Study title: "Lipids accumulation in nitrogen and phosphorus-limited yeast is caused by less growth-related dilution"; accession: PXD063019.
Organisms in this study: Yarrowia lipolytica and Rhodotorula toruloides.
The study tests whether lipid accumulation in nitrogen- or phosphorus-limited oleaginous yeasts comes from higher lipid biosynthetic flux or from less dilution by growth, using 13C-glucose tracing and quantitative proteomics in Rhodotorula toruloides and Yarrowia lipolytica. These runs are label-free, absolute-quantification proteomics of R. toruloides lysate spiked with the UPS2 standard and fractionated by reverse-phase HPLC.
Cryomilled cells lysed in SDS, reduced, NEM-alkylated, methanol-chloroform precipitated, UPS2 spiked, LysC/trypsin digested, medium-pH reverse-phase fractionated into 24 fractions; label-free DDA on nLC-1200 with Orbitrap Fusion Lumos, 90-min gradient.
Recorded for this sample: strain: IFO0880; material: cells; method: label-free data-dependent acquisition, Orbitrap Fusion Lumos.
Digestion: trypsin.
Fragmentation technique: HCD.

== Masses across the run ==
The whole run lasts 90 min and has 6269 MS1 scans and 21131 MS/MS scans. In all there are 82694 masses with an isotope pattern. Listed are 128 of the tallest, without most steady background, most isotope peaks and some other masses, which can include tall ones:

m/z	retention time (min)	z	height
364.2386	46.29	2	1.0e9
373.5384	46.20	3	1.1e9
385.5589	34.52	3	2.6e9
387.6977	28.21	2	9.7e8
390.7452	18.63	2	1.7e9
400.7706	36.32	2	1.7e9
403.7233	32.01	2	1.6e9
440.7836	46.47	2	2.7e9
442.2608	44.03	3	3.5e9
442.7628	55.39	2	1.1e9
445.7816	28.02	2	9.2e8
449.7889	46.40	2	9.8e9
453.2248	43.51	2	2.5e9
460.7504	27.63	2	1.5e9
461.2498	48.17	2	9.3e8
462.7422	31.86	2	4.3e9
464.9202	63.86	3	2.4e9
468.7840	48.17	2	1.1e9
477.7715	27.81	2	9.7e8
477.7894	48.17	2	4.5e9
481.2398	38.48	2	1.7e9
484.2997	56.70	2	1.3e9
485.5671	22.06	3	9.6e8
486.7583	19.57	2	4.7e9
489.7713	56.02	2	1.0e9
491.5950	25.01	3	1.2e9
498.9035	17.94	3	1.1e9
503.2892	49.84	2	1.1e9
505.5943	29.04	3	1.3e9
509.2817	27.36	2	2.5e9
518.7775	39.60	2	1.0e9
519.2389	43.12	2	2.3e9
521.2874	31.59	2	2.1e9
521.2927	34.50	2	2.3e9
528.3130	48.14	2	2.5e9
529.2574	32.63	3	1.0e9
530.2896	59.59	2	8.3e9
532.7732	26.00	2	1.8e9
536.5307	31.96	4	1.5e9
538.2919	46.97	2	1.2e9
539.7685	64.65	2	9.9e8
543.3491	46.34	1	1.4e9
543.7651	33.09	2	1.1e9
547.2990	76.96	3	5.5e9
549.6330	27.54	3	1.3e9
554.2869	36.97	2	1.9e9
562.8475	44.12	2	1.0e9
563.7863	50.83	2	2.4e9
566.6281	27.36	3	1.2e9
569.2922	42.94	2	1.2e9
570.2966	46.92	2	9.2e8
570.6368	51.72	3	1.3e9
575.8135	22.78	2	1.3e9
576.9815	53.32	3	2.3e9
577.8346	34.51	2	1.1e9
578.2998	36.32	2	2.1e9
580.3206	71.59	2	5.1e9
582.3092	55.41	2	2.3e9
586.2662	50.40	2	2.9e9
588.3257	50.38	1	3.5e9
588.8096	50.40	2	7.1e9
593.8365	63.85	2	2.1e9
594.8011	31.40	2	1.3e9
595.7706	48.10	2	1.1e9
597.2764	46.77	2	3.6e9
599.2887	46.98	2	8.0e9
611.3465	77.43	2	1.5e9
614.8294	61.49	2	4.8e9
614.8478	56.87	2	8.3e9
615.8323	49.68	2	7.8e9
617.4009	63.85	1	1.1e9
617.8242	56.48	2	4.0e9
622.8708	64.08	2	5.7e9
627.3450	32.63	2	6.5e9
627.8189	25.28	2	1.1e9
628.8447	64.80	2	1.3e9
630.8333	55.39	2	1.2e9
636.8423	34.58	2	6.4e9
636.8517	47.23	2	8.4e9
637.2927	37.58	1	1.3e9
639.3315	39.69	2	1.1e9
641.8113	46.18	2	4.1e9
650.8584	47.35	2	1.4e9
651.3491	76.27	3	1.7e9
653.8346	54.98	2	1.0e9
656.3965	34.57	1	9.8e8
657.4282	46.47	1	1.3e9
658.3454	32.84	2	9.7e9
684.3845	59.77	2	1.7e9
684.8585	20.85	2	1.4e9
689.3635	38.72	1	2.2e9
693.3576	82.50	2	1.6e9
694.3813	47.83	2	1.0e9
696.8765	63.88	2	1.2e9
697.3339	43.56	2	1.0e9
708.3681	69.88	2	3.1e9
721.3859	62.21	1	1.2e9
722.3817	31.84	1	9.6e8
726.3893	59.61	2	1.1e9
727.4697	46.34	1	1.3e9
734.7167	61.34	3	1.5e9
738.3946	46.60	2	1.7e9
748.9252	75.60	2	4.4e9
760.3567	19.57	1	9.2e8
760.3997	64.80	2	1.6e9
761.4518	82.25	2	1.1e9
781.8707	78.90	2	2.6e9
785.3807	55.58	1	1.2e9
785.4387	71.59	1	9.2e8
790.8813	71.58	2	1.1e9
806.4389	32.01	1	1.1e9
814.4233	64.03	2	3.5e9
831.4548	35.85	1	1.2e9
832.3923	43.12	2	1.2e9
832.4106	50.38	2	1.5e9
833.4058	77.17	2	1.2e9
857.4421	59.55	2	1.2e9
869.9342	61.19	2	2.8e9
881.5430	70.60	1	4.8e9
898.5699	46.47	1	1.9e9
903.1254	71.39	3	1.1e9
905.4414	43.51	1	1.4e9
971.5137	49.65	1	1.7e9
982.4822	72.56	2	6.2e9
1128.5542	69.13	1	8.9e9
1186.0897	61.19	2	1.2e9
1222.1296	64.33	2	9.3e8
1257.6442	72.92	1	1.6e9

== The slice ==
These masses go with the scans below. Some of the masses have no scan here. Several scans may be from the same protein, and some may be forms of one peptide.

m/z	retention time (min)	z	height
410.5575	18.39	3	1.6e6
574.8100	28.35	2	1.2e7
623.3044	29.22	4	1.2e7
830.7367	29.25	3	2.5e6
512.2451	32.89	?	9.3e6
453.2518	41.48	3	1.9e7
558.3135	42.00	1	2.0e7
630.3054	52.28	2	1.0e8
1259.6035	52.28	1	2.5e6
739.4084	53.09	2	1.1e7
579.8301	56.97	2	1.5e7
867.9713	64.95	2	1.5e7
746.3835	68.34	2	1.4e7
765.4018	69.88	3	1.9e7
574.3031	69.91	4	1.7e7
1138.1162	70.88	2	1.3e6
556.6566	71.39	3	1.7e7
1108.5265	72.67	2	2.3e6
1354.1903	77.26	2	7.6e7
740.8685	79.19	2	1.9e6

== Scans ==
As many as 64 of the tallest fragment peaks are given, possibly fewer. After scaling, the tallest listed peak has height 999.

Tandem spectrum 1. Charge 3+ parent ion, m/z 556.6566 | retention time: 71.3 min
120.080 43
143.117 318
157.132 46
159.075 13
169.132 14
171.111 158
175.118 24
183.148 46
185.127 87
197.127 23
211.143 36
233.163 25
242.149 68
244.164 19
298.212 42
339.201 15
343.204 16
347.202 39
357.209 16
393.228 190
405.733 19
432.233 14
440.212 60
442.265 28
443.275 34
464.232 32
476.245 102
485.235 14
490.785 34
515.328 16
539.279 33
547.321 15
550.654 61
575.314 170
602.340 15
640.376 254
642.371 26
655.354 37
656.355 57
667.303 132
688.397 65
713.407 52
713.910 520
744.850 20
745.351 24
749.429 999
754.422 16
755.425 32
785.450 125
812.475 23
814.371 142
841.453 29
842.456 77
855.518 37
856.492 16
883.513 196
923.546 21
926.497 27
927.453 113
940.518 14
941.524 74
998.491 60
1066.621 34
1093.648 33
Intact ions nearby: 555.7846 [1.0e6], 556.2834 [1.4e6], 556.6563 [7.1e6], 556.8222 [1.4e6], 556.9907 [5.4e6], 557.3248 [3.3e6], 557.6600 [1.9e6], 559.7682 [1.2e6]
Peak labels: Imm-F (120.080); a2 (143.117); b2 (171.111); y1 (175.118); internal PL-CO (183.148); internal PL (211.143); b3 (242.149); y3 (347.202); y7++ (393.228); internal AFGR (432.233); b9++ (442.265); y4 (476.245); b10++ (490.785); prec-H2O+++ (550.654); y5 (575.314); b6 (602.340); y12++ (640.376); y6 (688.397); y13++ (713.910); y14++ (749.429); y7 (785.450); b8 (812.475); a9 (855.518); y8 (856.492); b9 (883.513); y10 (1066.621); b11 (1093.648)
ID: GLAFGRPLAPLVEATR - 99%
Probable co-eluting peptide: IALFGSFGDGK, 2+, precursor 556.29. Ions: b2 (185.127); b3 (298.212); y7 (667.303); y8 (814.371); y9 (927.453); y10 (998.491)

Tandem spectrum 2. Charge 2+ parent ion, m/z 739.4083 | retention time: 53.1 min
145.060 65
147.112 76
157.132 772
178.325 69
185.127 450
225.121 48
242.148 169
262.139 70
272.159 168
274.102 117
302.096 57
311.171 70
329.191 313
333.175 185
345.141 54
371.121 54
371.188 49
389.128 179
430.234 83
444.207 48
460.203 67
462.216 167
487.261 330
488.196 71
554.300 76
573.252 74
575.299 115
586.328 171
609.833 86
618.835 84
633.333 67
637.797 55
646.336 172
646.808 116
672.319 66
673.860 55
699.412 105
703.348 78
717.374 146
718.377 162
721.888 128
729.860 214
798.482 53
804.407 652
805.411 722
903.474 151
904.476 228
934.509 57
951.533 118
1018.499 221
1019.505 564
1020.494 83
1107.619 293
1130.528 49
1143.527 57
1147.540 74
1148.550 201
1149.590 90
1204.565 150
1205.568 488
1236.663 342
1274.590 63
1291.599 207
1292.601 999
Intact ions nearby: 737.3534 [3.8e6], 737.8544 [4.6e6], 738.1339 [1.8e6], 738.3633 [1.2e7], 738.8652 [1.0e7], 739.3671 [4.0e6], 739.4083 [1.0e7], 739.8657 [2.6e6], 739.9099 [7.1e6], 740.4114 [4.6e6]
Peak labels: b2-NH3 (225.121); b2 (242.148); y3 (329.191); b3 (371.188); y4 (430.234); y5 (487.261); y6 (586.328); y12-H2O++ (609.833); y12++ (618.835); y13-H2O++ (673.860); y7 (699.412); y8 (798.482); y9-NH3 (934.509); y9 (951.533); y11 (1107.619); y12 (1236.663)
ID: LQEGVH[Oxidation]VIVGTPGR - 65%; else IQEGVH[Oxidation]VIVGTPGR - 10%
The sequence fits with Ile and with Leu.

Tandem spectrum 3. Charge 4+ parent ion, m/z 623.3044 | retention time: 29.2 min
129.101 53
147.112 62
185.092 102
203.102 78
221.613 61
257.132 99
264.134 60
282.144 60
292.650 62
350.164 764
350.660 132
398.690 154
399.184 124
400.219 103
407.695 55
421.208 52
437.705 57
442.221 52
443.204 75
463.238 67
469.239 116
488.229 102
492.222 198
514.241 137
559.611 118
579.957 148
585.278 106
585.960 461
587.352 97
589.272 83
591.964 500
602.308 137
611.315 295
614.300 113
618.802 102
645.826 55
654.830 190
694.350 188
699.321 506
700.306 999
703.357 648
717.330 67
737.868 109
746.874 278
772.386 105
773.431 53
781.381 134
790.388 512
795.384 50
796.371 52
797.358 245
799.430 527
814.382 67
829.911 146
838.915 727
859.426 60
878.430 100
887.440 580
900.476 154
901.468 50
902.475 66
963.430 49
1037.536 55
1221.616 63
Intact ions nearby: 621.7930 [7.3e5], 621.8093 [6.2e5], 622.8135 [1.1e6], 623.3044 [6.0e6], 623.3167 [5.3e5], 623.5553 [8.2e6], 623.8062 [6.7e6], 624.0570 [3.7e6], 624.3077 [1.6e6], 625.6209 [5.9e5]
Peak labels: y1-H2O (129.101); y1 (147.112); internal PS (185.092); b4-H2O++ (221.613); b5-H2O++ (257.132); internal PPS-H2O (264.134); internal PPS (282.144); b6-H2O++ (292.650); b7-H2O++ (350.164); b8-H2O++ (398.690); b8-NH3++ (399.184); y7++ (400.219); b8++ (407.695); b4-H2O (442.221); b4-NH3 (443.204); y13+++ (469.239); internal PHAAD (492.222); b5-NH3 (514.241); y16+++ (559.611); b6-NH3 (585.278); y5 (587.352); internal PPHAAD (589.272); y17+++ (591.964); b6 (602.308); y11++ (611.315); prec-H2O++++ (618.802); y12-H2O++ (645.826); y12++ (654.830); y13-H2O++ (694.350); b7-H2O (699.321); b7-NH3 (700.306); y13++ (703.357); b7 (717.330); y14-H2O++ (737.868); y14++ (746.874); y15-H2O++ (781.381); y15++ (790.388); b8-H2O (796.371); b8-NH3 (797.358); y7 (799.430); b8 (814.382); y16-H2O++ (829.911); y16++ (838.915); y17-H2O++ (878.430); y17++ (887.440); y8 (900.476); y9 (1037.536); y11 (1221.616)
ID: QPPHAADPPSSPSPSHTPDQAQLK - 99%

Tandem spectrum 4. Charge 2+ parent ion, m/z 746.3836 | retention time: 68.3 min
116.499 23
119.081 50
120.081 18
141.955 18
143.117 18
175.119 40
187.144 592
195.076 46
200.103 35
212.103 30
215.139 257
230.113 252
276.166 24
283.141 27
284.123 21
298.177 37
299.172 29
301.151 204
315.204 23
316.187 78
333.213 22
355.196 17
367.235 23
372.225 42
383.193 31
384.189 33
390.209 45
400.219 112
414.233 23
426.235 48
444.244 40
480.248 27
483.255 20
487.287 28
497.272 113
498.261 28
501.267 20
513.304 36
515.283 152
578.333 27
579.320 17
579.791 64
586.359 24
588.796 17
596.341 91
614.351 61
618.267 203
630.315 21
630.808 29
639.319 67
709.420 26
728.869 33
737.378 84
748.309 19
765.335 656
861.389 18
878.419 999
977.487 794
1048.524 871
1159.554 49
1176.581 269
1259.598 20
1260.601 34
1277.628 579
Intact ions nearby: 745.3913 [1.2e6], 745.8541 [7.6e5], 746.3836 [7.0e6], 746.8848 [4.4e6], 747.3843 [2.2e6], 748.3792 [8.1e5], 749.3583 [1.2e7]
Peak labels: Imm-F (120.081); y1 (175.119); a2 (187.144); internal QA (200.103); internal TQ-H2O (212.103); b2 (215.139); internal TQ (230.113); y2 (276.166); internal TQA-H2O (283.141); b3-H2O (298.177); internal QAV (299.172); internal TQA (301.151); b3 (316.187); y3 (390.209); internal TQAV (400.219); internal ITQA (414.233); b4-H2O (426.235); b4 (444.244); a5 (487.287); b5-H2O (497.272); b5-NH3 (498.261); b5 (515.283); y9-H2O++ (579.791); a6 (586.359); y9++ (588.796); b6-H2O (596.341); b6 (614.351); y4 (618.267); y10-H2O++ (630.315); y10-NH3++ (630.808); y10++ (639.319); b7-H2O (709.420); prec-H2O++ (737.378); y5-NH3 (748.309); y5 (765.335); y6-NH3 (861.389); y6 (878.419); y7 (977.487); y8 (1048.524); y9-NH3 (1159.554); y9 (1176.581); y10-NH3 (1260.601); y10 (1277.628)
ID: TITQAVIFC[Nethylmaleimide]NTR - 99%

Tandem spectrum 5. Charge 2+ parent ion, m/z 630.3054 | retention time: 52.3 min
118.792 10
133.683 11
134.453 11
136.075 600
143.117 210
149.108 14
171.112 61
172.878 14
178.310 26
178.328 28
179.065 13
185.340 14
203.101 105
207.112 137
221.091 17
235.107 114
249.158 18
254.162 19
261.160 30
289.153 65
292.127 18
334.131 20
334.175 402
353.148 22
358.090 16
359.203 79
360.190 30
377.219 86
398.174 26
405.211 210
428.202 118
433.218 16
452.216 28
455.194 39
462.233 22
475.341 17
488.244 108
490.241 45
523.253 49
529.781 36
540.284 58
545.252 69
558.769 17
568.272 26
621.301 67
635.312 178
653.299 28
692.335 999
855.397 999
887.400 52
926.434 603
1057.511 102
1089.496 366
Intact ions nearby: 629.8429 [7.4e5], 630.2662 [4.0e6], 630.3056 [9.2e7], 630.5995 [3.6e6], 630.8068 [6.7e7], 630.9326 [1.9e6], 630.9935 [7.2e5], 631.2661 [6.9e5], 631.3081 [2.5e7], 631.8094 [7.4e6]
Peak labels: Imm-Y (136.075); a2 (143.117); b2 (171.112); y2 (203.101); internal YA-CO (207.112); internal YG (221.091); internal YA (235.107); internal RP (254.162); internal AYG (292.127); b3 (334.175); y3 (359.203); a4 (377.219); b4 (405.211); y7++ (428.202); internal FER (433.218); internal YAYG (455.194); y4 (488.244); internal GFER (490.241); a5 (540.284); y9++ (545.252); b5 (568.272); prec-H2O++ (621.301); y5 (635.312); y6 (692.335); y7 (855.397); y8 (926.434); b9 (1057.511); y9 (1089.496)
ID: GIYAYGFERPS - 99%

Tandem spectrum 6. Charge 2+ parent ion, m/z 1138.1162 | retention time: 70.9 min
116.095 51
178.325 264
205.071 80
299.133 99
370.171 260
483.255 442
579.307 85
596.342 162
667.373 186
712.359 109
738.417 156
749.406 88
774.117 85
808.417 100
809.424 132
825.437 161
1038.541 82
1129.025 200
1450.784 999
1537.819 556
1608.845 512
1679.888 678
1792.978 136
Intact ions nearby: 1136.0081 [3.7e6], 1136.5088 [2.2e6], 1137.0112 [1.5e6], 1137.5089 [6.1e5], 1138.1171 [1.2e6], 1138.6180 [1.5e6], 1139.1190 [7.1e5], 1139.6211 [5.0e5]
Peak labels: b3 (299.133); b4 (370.171); b5 (483.255); b6-NH3 (579.307); b6 (596.342); b7 (667.373); b8 (738.417); b9-NH3 (808.417); b9 (825.437); y10 (1038.541); y14 (1450.784); y15 (1537.819); y16 (1608.845); y17 (1679.888); y18 (1792.978)
ID: PSNALIAASPTLTATGPPTEPLR - 90%

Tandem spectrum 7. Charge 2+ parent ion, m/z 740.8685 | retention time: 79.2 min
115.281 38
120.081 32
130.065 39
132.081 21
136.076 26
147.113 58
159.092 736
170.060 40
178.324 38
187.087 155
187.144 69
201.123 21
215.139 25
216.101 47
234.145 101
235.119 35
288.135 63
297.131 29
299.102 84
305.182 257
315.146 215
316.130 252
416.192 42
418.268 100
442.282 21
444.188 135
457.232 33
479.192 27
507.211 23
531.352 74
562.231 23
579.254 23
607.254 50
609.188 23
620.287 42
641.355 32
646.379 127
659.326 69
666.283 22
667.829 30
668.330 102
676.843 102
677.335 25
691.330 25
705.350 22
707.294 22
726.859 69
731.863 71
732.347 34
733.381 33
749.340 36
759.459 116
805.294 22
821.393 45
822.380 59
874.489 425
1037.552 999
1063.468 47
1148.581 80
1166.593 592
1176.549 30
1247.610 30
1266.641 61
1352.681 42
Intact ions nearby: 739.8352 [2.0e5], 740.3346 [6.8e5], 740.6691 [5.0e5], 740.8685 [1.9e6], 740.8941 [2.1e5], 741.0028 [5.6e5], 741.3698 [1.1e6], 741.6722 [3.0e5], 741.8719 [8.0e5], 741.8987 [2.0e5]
Peak labels: Imm-Y (136.076); y1 (147.113); Imm-W (159.092); y2 (234.145); internal WE-CO (288.135); b3-H2O (297.131); y3 (305.182); b3 (315.146); internal WE (316.130); a4 (416.192); y4 (418.268); b4 (444.188); internal DLDL (457.232); internal WEY (479.192); internal YDLD (507.211); y5 (531.352); a5 (579.254); b5 (607.254); y6 (646.379); y11-H2O++ (667.829); y11-NH3++ (668.330); y11++ (676.843); prec-H2O++ (731.863); prec-NH3++ (732.347); y7 (759.459); y8 (874.489); y9 (1037.552); b9 (1063.468); y10-H2O (1148.581); y10 (1166.593); b10 (1176.549); b11 (1247.610); y11 (1352.681)
ID: GAWEYDLDLIASK - 99%

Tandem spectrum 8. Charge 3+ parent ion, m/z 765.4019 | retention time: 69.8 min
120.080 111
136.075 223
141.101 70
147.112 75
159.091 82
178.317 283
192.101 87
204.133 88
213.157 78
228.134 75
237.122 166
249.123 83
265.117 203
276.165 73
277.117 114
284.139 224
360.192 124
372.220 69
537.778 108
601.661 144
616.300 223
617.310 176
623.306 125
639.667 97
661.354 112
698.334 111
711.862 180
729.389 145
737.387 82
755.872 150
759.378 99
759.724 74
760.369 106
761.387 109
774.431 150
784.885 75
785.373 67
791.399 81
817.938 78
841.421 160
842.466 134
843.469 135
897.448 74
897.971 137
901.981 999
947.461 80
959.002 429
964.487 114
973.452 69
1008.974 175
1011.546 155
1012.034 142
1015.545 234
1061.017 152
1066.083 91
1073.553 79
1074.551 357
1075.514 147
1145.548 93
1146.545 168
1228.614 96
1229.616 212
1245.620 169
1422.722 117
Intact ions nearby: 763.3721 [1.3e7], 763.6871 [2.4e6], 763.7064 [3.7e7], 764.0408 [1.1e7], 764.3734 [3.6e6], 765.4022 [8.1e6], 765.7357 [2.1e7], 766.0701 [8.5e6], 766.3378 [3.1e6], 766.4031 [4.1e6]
Peak labels: Imm-Y (136.075); y1 (147.112); y2 (204.133); internal IV (213.157); internal IN (228.134); a2 (237.122); b2 (265.117); b3-H2O (360.192); y4-H2O (372.220); y19+++ (639.667); y7 (661.354); y14++ (711.862); prec-NH3+++ (759.724); y15++ (761.387); y8 (774.431); y16++ (817.938); y18++ (901.981); y19++ (959.002); y20++ (1015.545); y21++ (1066.083); b21++ (1074.551); y12 (1228.614); y14 (1422.722)
ID: YTINPAIVHGMSHVIGDVSVGK - 99%

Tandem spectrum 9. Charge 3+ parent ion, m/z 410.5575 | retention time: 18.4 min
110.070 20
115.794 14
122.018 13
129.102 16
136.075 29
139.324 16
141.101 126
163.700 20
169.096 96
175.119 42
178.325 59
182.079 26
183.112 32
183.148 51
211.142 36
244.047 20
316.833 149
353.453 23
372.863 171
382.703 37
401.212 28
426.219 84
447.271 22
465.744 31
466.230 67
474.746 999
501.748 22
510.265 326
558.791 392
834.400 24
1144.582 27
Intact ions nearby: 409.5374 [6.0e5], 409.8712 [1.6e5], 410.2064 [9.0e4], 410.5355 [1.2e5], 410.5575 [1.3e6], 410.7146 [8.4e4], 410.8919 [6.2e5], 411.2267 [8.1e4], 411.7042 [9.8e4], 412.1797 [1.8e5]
Peak labels: internal PA-CO (141.101); internal PA (169.096); y1 (175.119); a2 (183.148); b2 (211.142); y9+++ (316.833); y11+++ (372.863); y7++ (382.703); y8++ (426.219); y9-H2O++ (465.744); y9-NH3++ (466.230); y9++ (474.746); y10-NH3++ (501.748); y10++ (510.265); y11++ (558.791); y8-NH3 (834.400)
ID: LPAPSASSSTRR - 99%

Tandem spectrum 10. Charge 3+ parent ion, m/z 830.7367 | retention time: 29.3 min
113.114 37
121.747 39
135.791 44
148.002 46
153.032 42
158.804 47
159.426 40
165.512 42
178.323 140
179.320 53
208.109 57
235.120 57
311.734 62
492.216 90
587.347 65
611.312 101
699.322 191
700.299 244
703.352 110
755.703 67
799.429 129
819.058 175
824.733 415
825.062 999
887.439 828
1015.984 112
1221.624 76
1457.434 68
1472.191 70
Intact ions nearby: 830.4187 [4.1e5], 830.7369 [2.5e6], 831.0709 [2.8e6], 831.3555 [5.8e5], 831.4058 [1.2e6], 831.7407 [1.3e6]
Same neutral mass as scan 3, in a different charge state and at about the same time. The peaks in common include scan 3's y5, y7, y11, y11++, y13++ and y17++.
Peak labels: b2-H2O (208.109); internal PH (235.120); internal PHAAD (492.216); y5 (587.347); y11++ (611.312); b7-H2O (699.322); b7-NH3 (700.299); y13++ (703.352); y22+++ (755.703); y7 (799.429); prec-H2O+++ (824.733); prec-NH3+++ (825.062); y17++ (887.439); y20++ (1015.984); y11 (1221.624)
ID: QPPHAADPPSSPSPSHTPDQAQLK - 90%

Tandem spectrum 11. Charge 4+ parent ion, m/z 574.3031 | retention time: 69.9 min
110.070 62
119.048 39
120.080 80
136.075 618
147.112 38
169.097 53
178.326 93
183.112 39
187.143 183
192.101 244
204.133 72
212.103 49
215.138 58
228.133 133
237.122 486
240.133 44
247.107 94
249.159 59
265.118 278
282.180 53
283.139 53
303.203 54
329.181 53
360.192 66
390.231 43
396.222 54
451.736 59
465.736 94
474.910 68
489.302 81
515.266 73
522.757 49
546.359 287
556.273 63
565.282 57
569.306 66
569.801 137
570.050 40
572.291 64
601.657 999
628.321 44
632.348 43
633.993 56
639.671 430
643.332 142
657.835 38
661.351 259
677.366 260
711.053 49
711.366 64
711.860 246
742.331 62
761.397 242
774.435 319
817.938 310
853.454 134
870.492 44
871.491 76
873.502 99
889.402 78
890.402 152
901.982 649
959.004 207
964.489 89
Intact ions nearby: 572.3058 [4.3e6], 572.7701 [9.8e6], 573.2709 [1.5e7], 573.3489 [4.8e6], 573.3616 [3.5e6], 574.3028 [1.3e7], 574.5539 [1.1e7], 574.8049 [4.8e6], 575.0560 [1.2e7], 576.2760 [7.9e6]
Same neutral mass as scan 8, in a different charge state and at about the same time. Recurring here: scan 8's y7, y8, y14++, y15++, y16++, y18++, y19++ and y19+++.
Peak labels: Imm-H (110.070); Imm-Y (136.075); y1 (147.112); internal PA (169.097); internal TI-CO (187.143); y2 (204.133); internal NP (212.103); internal TI (215.138); internal IN (228.133); a2 (237.122); b2-H2O (247.107); b2 (265.118); internal PAI (282.180); internal NPA (283.139); y3 (303.203); internal TIN (329.181); b3-H2O (360.192); y4 (390.231); internal INPA (396.222); y14+++ (474.910); y5 (489.302); y17+++ (569.306); prec-H2O++++ (569.801); prec-NH3++++ (570.050); y18+++ (601.657); y19+++ (639.671); y13++ (643.332); y7 (661.351); y20+++ (677.366); y21+++ (711.053); y14++ (711.860); y15++ (761.397); y8 (774.435); y16++ (817.938); y17++ (853.454); y9 (873.502); y18++ (901.982); y19++ (959.004)
ID: YTINPAIVHGMSHVIGDVSVGK - 99%

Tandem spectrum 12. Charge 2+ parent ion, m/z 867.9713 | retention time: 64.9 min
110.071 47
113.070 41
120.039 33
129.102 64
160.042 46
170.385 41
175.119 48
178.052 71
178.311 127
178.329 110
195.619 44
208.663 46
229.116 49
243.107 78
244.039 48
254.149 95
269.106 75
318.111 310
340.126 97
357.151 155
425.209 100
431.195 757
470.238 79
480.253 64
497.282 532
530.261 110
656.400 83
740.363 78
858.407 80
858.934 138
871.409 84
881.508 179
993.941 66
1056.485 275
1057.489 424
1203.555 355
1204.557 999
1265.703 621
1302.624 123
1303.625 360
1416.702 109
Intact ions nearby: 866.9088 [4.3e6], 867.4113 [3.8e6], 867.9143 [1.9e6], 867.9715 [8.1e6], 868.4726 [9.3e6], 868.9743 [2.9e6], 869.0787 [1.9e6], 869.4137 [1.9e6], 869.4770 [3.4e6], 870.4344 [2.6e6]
Peak labels: y1-H2O (129.102); b2 (243.107); b3-NH3 (340.126); b3 (357.151); b4 (470.238); y6 (656.400); y8 (881.508); y12 (1265.703)
ID: QNNIPSSIPQPIALDK - 70%

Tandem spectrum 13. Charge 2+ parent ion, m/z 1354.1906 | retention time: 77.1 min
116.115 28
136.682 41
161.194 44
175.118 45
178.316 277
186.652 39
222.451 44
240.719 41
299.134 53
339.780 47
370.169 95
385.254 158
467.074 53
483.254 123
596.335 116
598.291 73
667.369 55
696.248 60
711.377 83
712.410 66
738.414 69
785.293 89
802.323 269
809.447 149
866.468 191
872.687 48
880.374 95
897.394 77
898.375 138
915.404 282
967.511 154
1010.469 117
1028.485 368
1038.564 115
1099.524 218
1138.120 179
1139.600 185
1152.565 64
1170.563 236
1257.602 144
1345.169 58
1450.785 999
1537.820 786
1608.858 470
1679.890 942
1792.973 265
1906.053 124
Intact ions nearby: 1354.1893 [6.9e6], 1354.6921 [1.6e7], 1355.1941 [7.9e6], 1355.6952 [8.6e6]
Against scan 6, the neutral mass is about 432.15 Da heavier. The peaks in common include that scan's y10, y14, y15, y16, y17 and y18. Moved by the same mass: scan 6's b4 to 802.323 (b8 here), b5 to 915.404 (b9 here), b6 to 1028.485 (b10 here), b7 to 1099.524 (b11 here), b8 to 1170.563 (b12 here).
Peak labels: y1 (175.118); internal PSN (299.134); internal PSNA (370.169); y3 (385.254); internal PSNAL (483.254); internal PSNALI (596.335); b8-NH3 (785.293); b8 (802.323); y7 (809.447); y8 (866.468); b9-H2O (897.394); b9-NH3 (898.375); b9 (915.404); y9 (967.511); b10-H2O (1010.469); b10 (1028.485); y10 (1038.564); b11 (1099.524); y23++ (1138.120); y11 (1139.600); b12-H2O (1152.565); b12 (1170.563); b13 (1257.602); prec-H2O++ (1345.169); y14 (1450.785); y15 (1537.820); y16 (1608.858); y17 (1679.890); y18 (1792.973); y19 (1906.053)
ID: DTTDPSNALIAASPTLTATGPPTEPLR - 99%

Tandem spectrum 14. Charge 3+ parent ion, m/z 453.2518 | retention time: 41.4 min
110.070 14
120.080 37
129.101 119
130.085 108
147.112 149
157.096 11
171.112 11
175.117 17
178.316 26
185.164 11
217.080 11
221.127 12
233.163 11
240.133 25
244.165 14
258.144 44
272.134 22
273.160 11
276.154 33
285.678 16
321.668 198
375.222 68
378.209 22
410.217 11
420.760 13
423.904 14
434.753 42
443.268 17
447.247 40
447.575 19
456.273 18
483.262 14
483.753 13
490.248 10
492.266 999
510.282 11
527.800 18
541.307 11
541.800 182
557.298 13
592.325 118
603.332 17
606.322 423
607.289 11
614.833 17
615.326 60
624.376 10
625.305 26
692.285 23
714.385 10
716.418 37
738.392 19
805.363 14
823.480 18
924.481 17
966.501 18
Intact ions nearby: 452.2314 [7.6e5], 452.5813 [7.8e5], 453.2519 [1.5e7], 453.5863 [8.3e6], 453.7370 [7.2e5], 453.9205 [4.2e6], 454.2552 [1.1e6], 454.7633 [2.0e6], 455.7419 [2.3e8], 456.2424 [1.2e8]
Peak labels: y1-H2O (129.101); y1-NH3 (130.085); y1 (147.112); y2-H2O (258.144); b2 (272.134); y2 (276.154); b5++ (321.668); y3 (375.222); b6++ (378.209); b7++ (434.753); prec-H2O+++ (447.247); prec-NH3+++ (447.575); b8-H2O++ (483.262); b8-NH3++ (483.753); y4 (490.248); b8++ (492.266); b9++ (541.800); y5 (603.332); b10++ (606.322); b5-NH3 (625.305); y6 (716.418); b6-NH3 (738.392); b8-NH3 (966.501)
ID: RDRVDLLDVEK - 99%

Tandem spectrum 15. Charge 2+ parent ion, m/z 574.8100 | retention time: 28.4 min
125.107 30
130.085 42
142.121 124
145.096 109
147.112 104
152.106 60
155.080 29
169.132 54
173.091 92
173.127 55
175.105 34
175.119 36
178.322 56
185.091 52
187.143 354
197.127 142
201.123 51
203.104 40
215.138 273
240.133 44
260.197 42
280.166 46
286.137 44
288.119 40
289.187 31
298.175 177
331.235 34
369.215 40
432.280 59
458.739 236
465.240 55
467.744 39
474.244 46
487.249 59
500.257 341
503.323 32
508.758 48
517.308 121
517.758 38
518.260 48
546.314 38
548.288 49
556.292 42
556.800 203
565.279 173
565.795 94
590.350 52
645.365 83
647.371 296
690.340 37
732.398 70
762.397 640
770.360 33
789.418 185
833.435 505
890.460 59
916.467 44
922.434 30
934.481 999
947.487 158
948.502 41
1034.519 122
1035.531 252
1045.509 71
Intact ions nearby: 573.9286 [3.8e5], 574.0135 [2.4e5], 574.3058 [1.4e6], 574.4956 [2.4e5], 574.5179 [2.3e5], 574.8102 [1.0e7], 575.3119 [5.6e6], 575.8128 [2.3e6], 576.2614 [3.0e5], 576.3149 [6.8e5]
Peak labels: y1-NH3 (130.085); internal TA-CO (145.096); y1 (147.112); internal TA-H2O (155.080); internal TA (173.091); internal TT-H2O (185.091); a2 (187.143); b2-H2O (197.127); internal TT (203.104); b2 (215.138); y2 (260.197); internal TAD (288.119); b3-H2O (298.175); y3 (331.235); b4-H2O (369.215); y4 (432.280); y10-H2O++ (458.739); y10++ (467.744); y5 (503.323); y6 (590.350); y7 (647.371); y8 (762.397); y9 (833.435); y10-H2O (916.467); y10 (934.481); y11 (1035.531)
ID: LTTADGSATAIK - 99%
Probable co-eluting peptide: LSGTGSQGATIR, 2+, precursor 574.31. Ions: y1 (175.119); b2 (201.123); y5 (517.308); y6 (645.365); y7 (732.398); y8 (789.418); y10 (947.487); y11 (1034.519)

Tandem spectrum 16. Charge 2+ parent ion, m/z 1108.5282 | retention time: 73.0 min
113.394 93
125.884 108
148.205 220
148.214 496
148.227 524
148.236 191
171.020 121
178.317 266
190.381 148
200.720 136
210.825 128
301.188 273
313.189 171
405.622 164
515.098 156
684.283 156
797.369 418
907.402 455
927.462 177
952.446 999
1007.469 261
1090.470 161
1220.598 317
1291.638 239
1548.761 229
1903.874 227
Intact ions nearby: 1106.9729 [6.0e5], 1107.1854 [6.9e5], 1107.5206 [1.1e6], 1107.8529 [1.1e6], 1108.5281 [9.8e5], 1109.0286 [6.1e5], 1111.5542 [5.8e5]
Peak labels: y3 (301.188); b3 (313.189); internal PEEEQA (684.283); b7 (797.369); y8 (907.402); y17++ (952.446); y18-H2O++ (1007.469); y11 (1220.598); y12 (1291.638); y14 (1548.761); y17 (1903.874)
ID: LAQPEEEQAITVFC[Nethylmaleimide]GSSPGK - 90%

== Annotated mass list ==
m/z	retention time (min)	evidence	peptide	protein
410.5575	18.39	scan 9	LPAPSASSSTRR	histidine kinase (A0A0K3CGS6)
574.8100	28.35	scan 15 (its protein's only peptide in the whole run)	LTTADGSATAIK	Ornithine cyclodeaminase (A0A0K3CF91) (rests on one peptide)
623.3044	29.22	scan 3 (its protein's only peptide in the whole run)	QPPHAADPPSSPSPSHTPDQAQLK	TauD/TfdA-like domain-containing protein (A0A0K3CGJ8) (rests on one peptide)
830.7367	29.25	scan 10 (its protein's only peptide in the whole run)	QPPHAADPPSSPSPSHTPDQAQLK	TauD/TfdA-like domain-containing protein (A0A0K3CGJ8) (rests on one peptide)
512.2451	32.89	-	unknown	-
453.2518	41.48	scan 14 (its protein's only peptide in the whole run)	RDRVDLLDVEK	Alpha/Beta hydrolase fold (A0A2S9ZWW3) (rests on one peptide)
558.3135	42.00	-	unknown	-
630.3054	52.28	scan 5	GIYAYGFERPS	ATP-dependent RNA helicase eIF4A (A0A0K3CGW5)
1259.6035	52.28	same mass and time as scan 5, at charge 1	GIYAYGFERPS	ATP-dependent RNA helicase eIF4A (A0A0K3CGW5)
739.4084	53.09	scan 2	LQEGVH[Oxidation]VIVGTPGR (uncertain)	ATP-dependent RNA helicase eIF4A (A0A0K3CGW5), if the peptide is right
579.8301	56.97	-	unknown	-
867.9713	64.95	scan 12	QNNIPSSIPQPIALDK (uncertain)	Proteophosphoglycan ppg4 (A0A2T0A476), if the peptide is right
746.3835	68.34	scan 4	TITQAVIFC[Nethylmaleimide]NTR	ATP-dependent RNA helicase eIF4A (A0A0K3CGW5)
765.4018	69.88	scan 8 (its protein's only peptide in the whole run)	YTINPAIVHGMSHVIGDVSVGK	urease (A0A0K3CR89) (rests on one peptide)
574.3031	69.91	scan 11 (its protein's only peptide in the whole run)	YTINPAIVHGMSHVIGDVSVGK	urease (A0A0K3CR89) (rests on one peptide)
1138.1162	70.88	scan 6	PSNALIAASPTLTATGPPTEPLR	Serine/threonine protein kinase (A0A0K3CN43)
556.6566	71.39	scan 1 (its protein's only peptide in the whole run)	GLAFGRPLAPLVEATR	Rho-GAP domain-containing protein (A0A0K3CJ88) (rests on one peptide)
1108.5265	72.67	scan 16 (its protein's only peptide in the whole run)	LAQPEEEQAITVFC[Nethylmaleimide]GSSPGK	Uncharacterized protein (A0A2T0A0T6) (rests on one peptide)
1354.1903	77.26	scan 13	DTTDPSNALIAASPTLTATGPPTEPLR	Serine/threonine protein kinase (A0A0K3CN43)
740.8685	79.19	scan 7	GAWEYDLDLIASK	histidine kinase (A0A0K3CGS6)

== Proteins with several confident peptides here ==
- Scans 4 and 5: 2 peptides of ATP-dependent RNA helicase eIF4A (FGENESH: predicted gene_4.63, A0A0K3CGW5). These scans cover residues 57-67 and 281-292 of its 416 residues. Scan 2 may belong here too.
- Scans 6 and 13: 2 peptides of Serine/threonine protein kinase (FGENESH: predicted gene_13.84, A0A0K3CN43). These scans cover residues 31-57 of its 103 residues.
- Scans 7 and 9: 2 peptides of histidine kinase (FGENESH: predicted gene_7.419, A0A0K3CGS6). These scans cover residues 74-85 and 887-899 of its 2650 residues.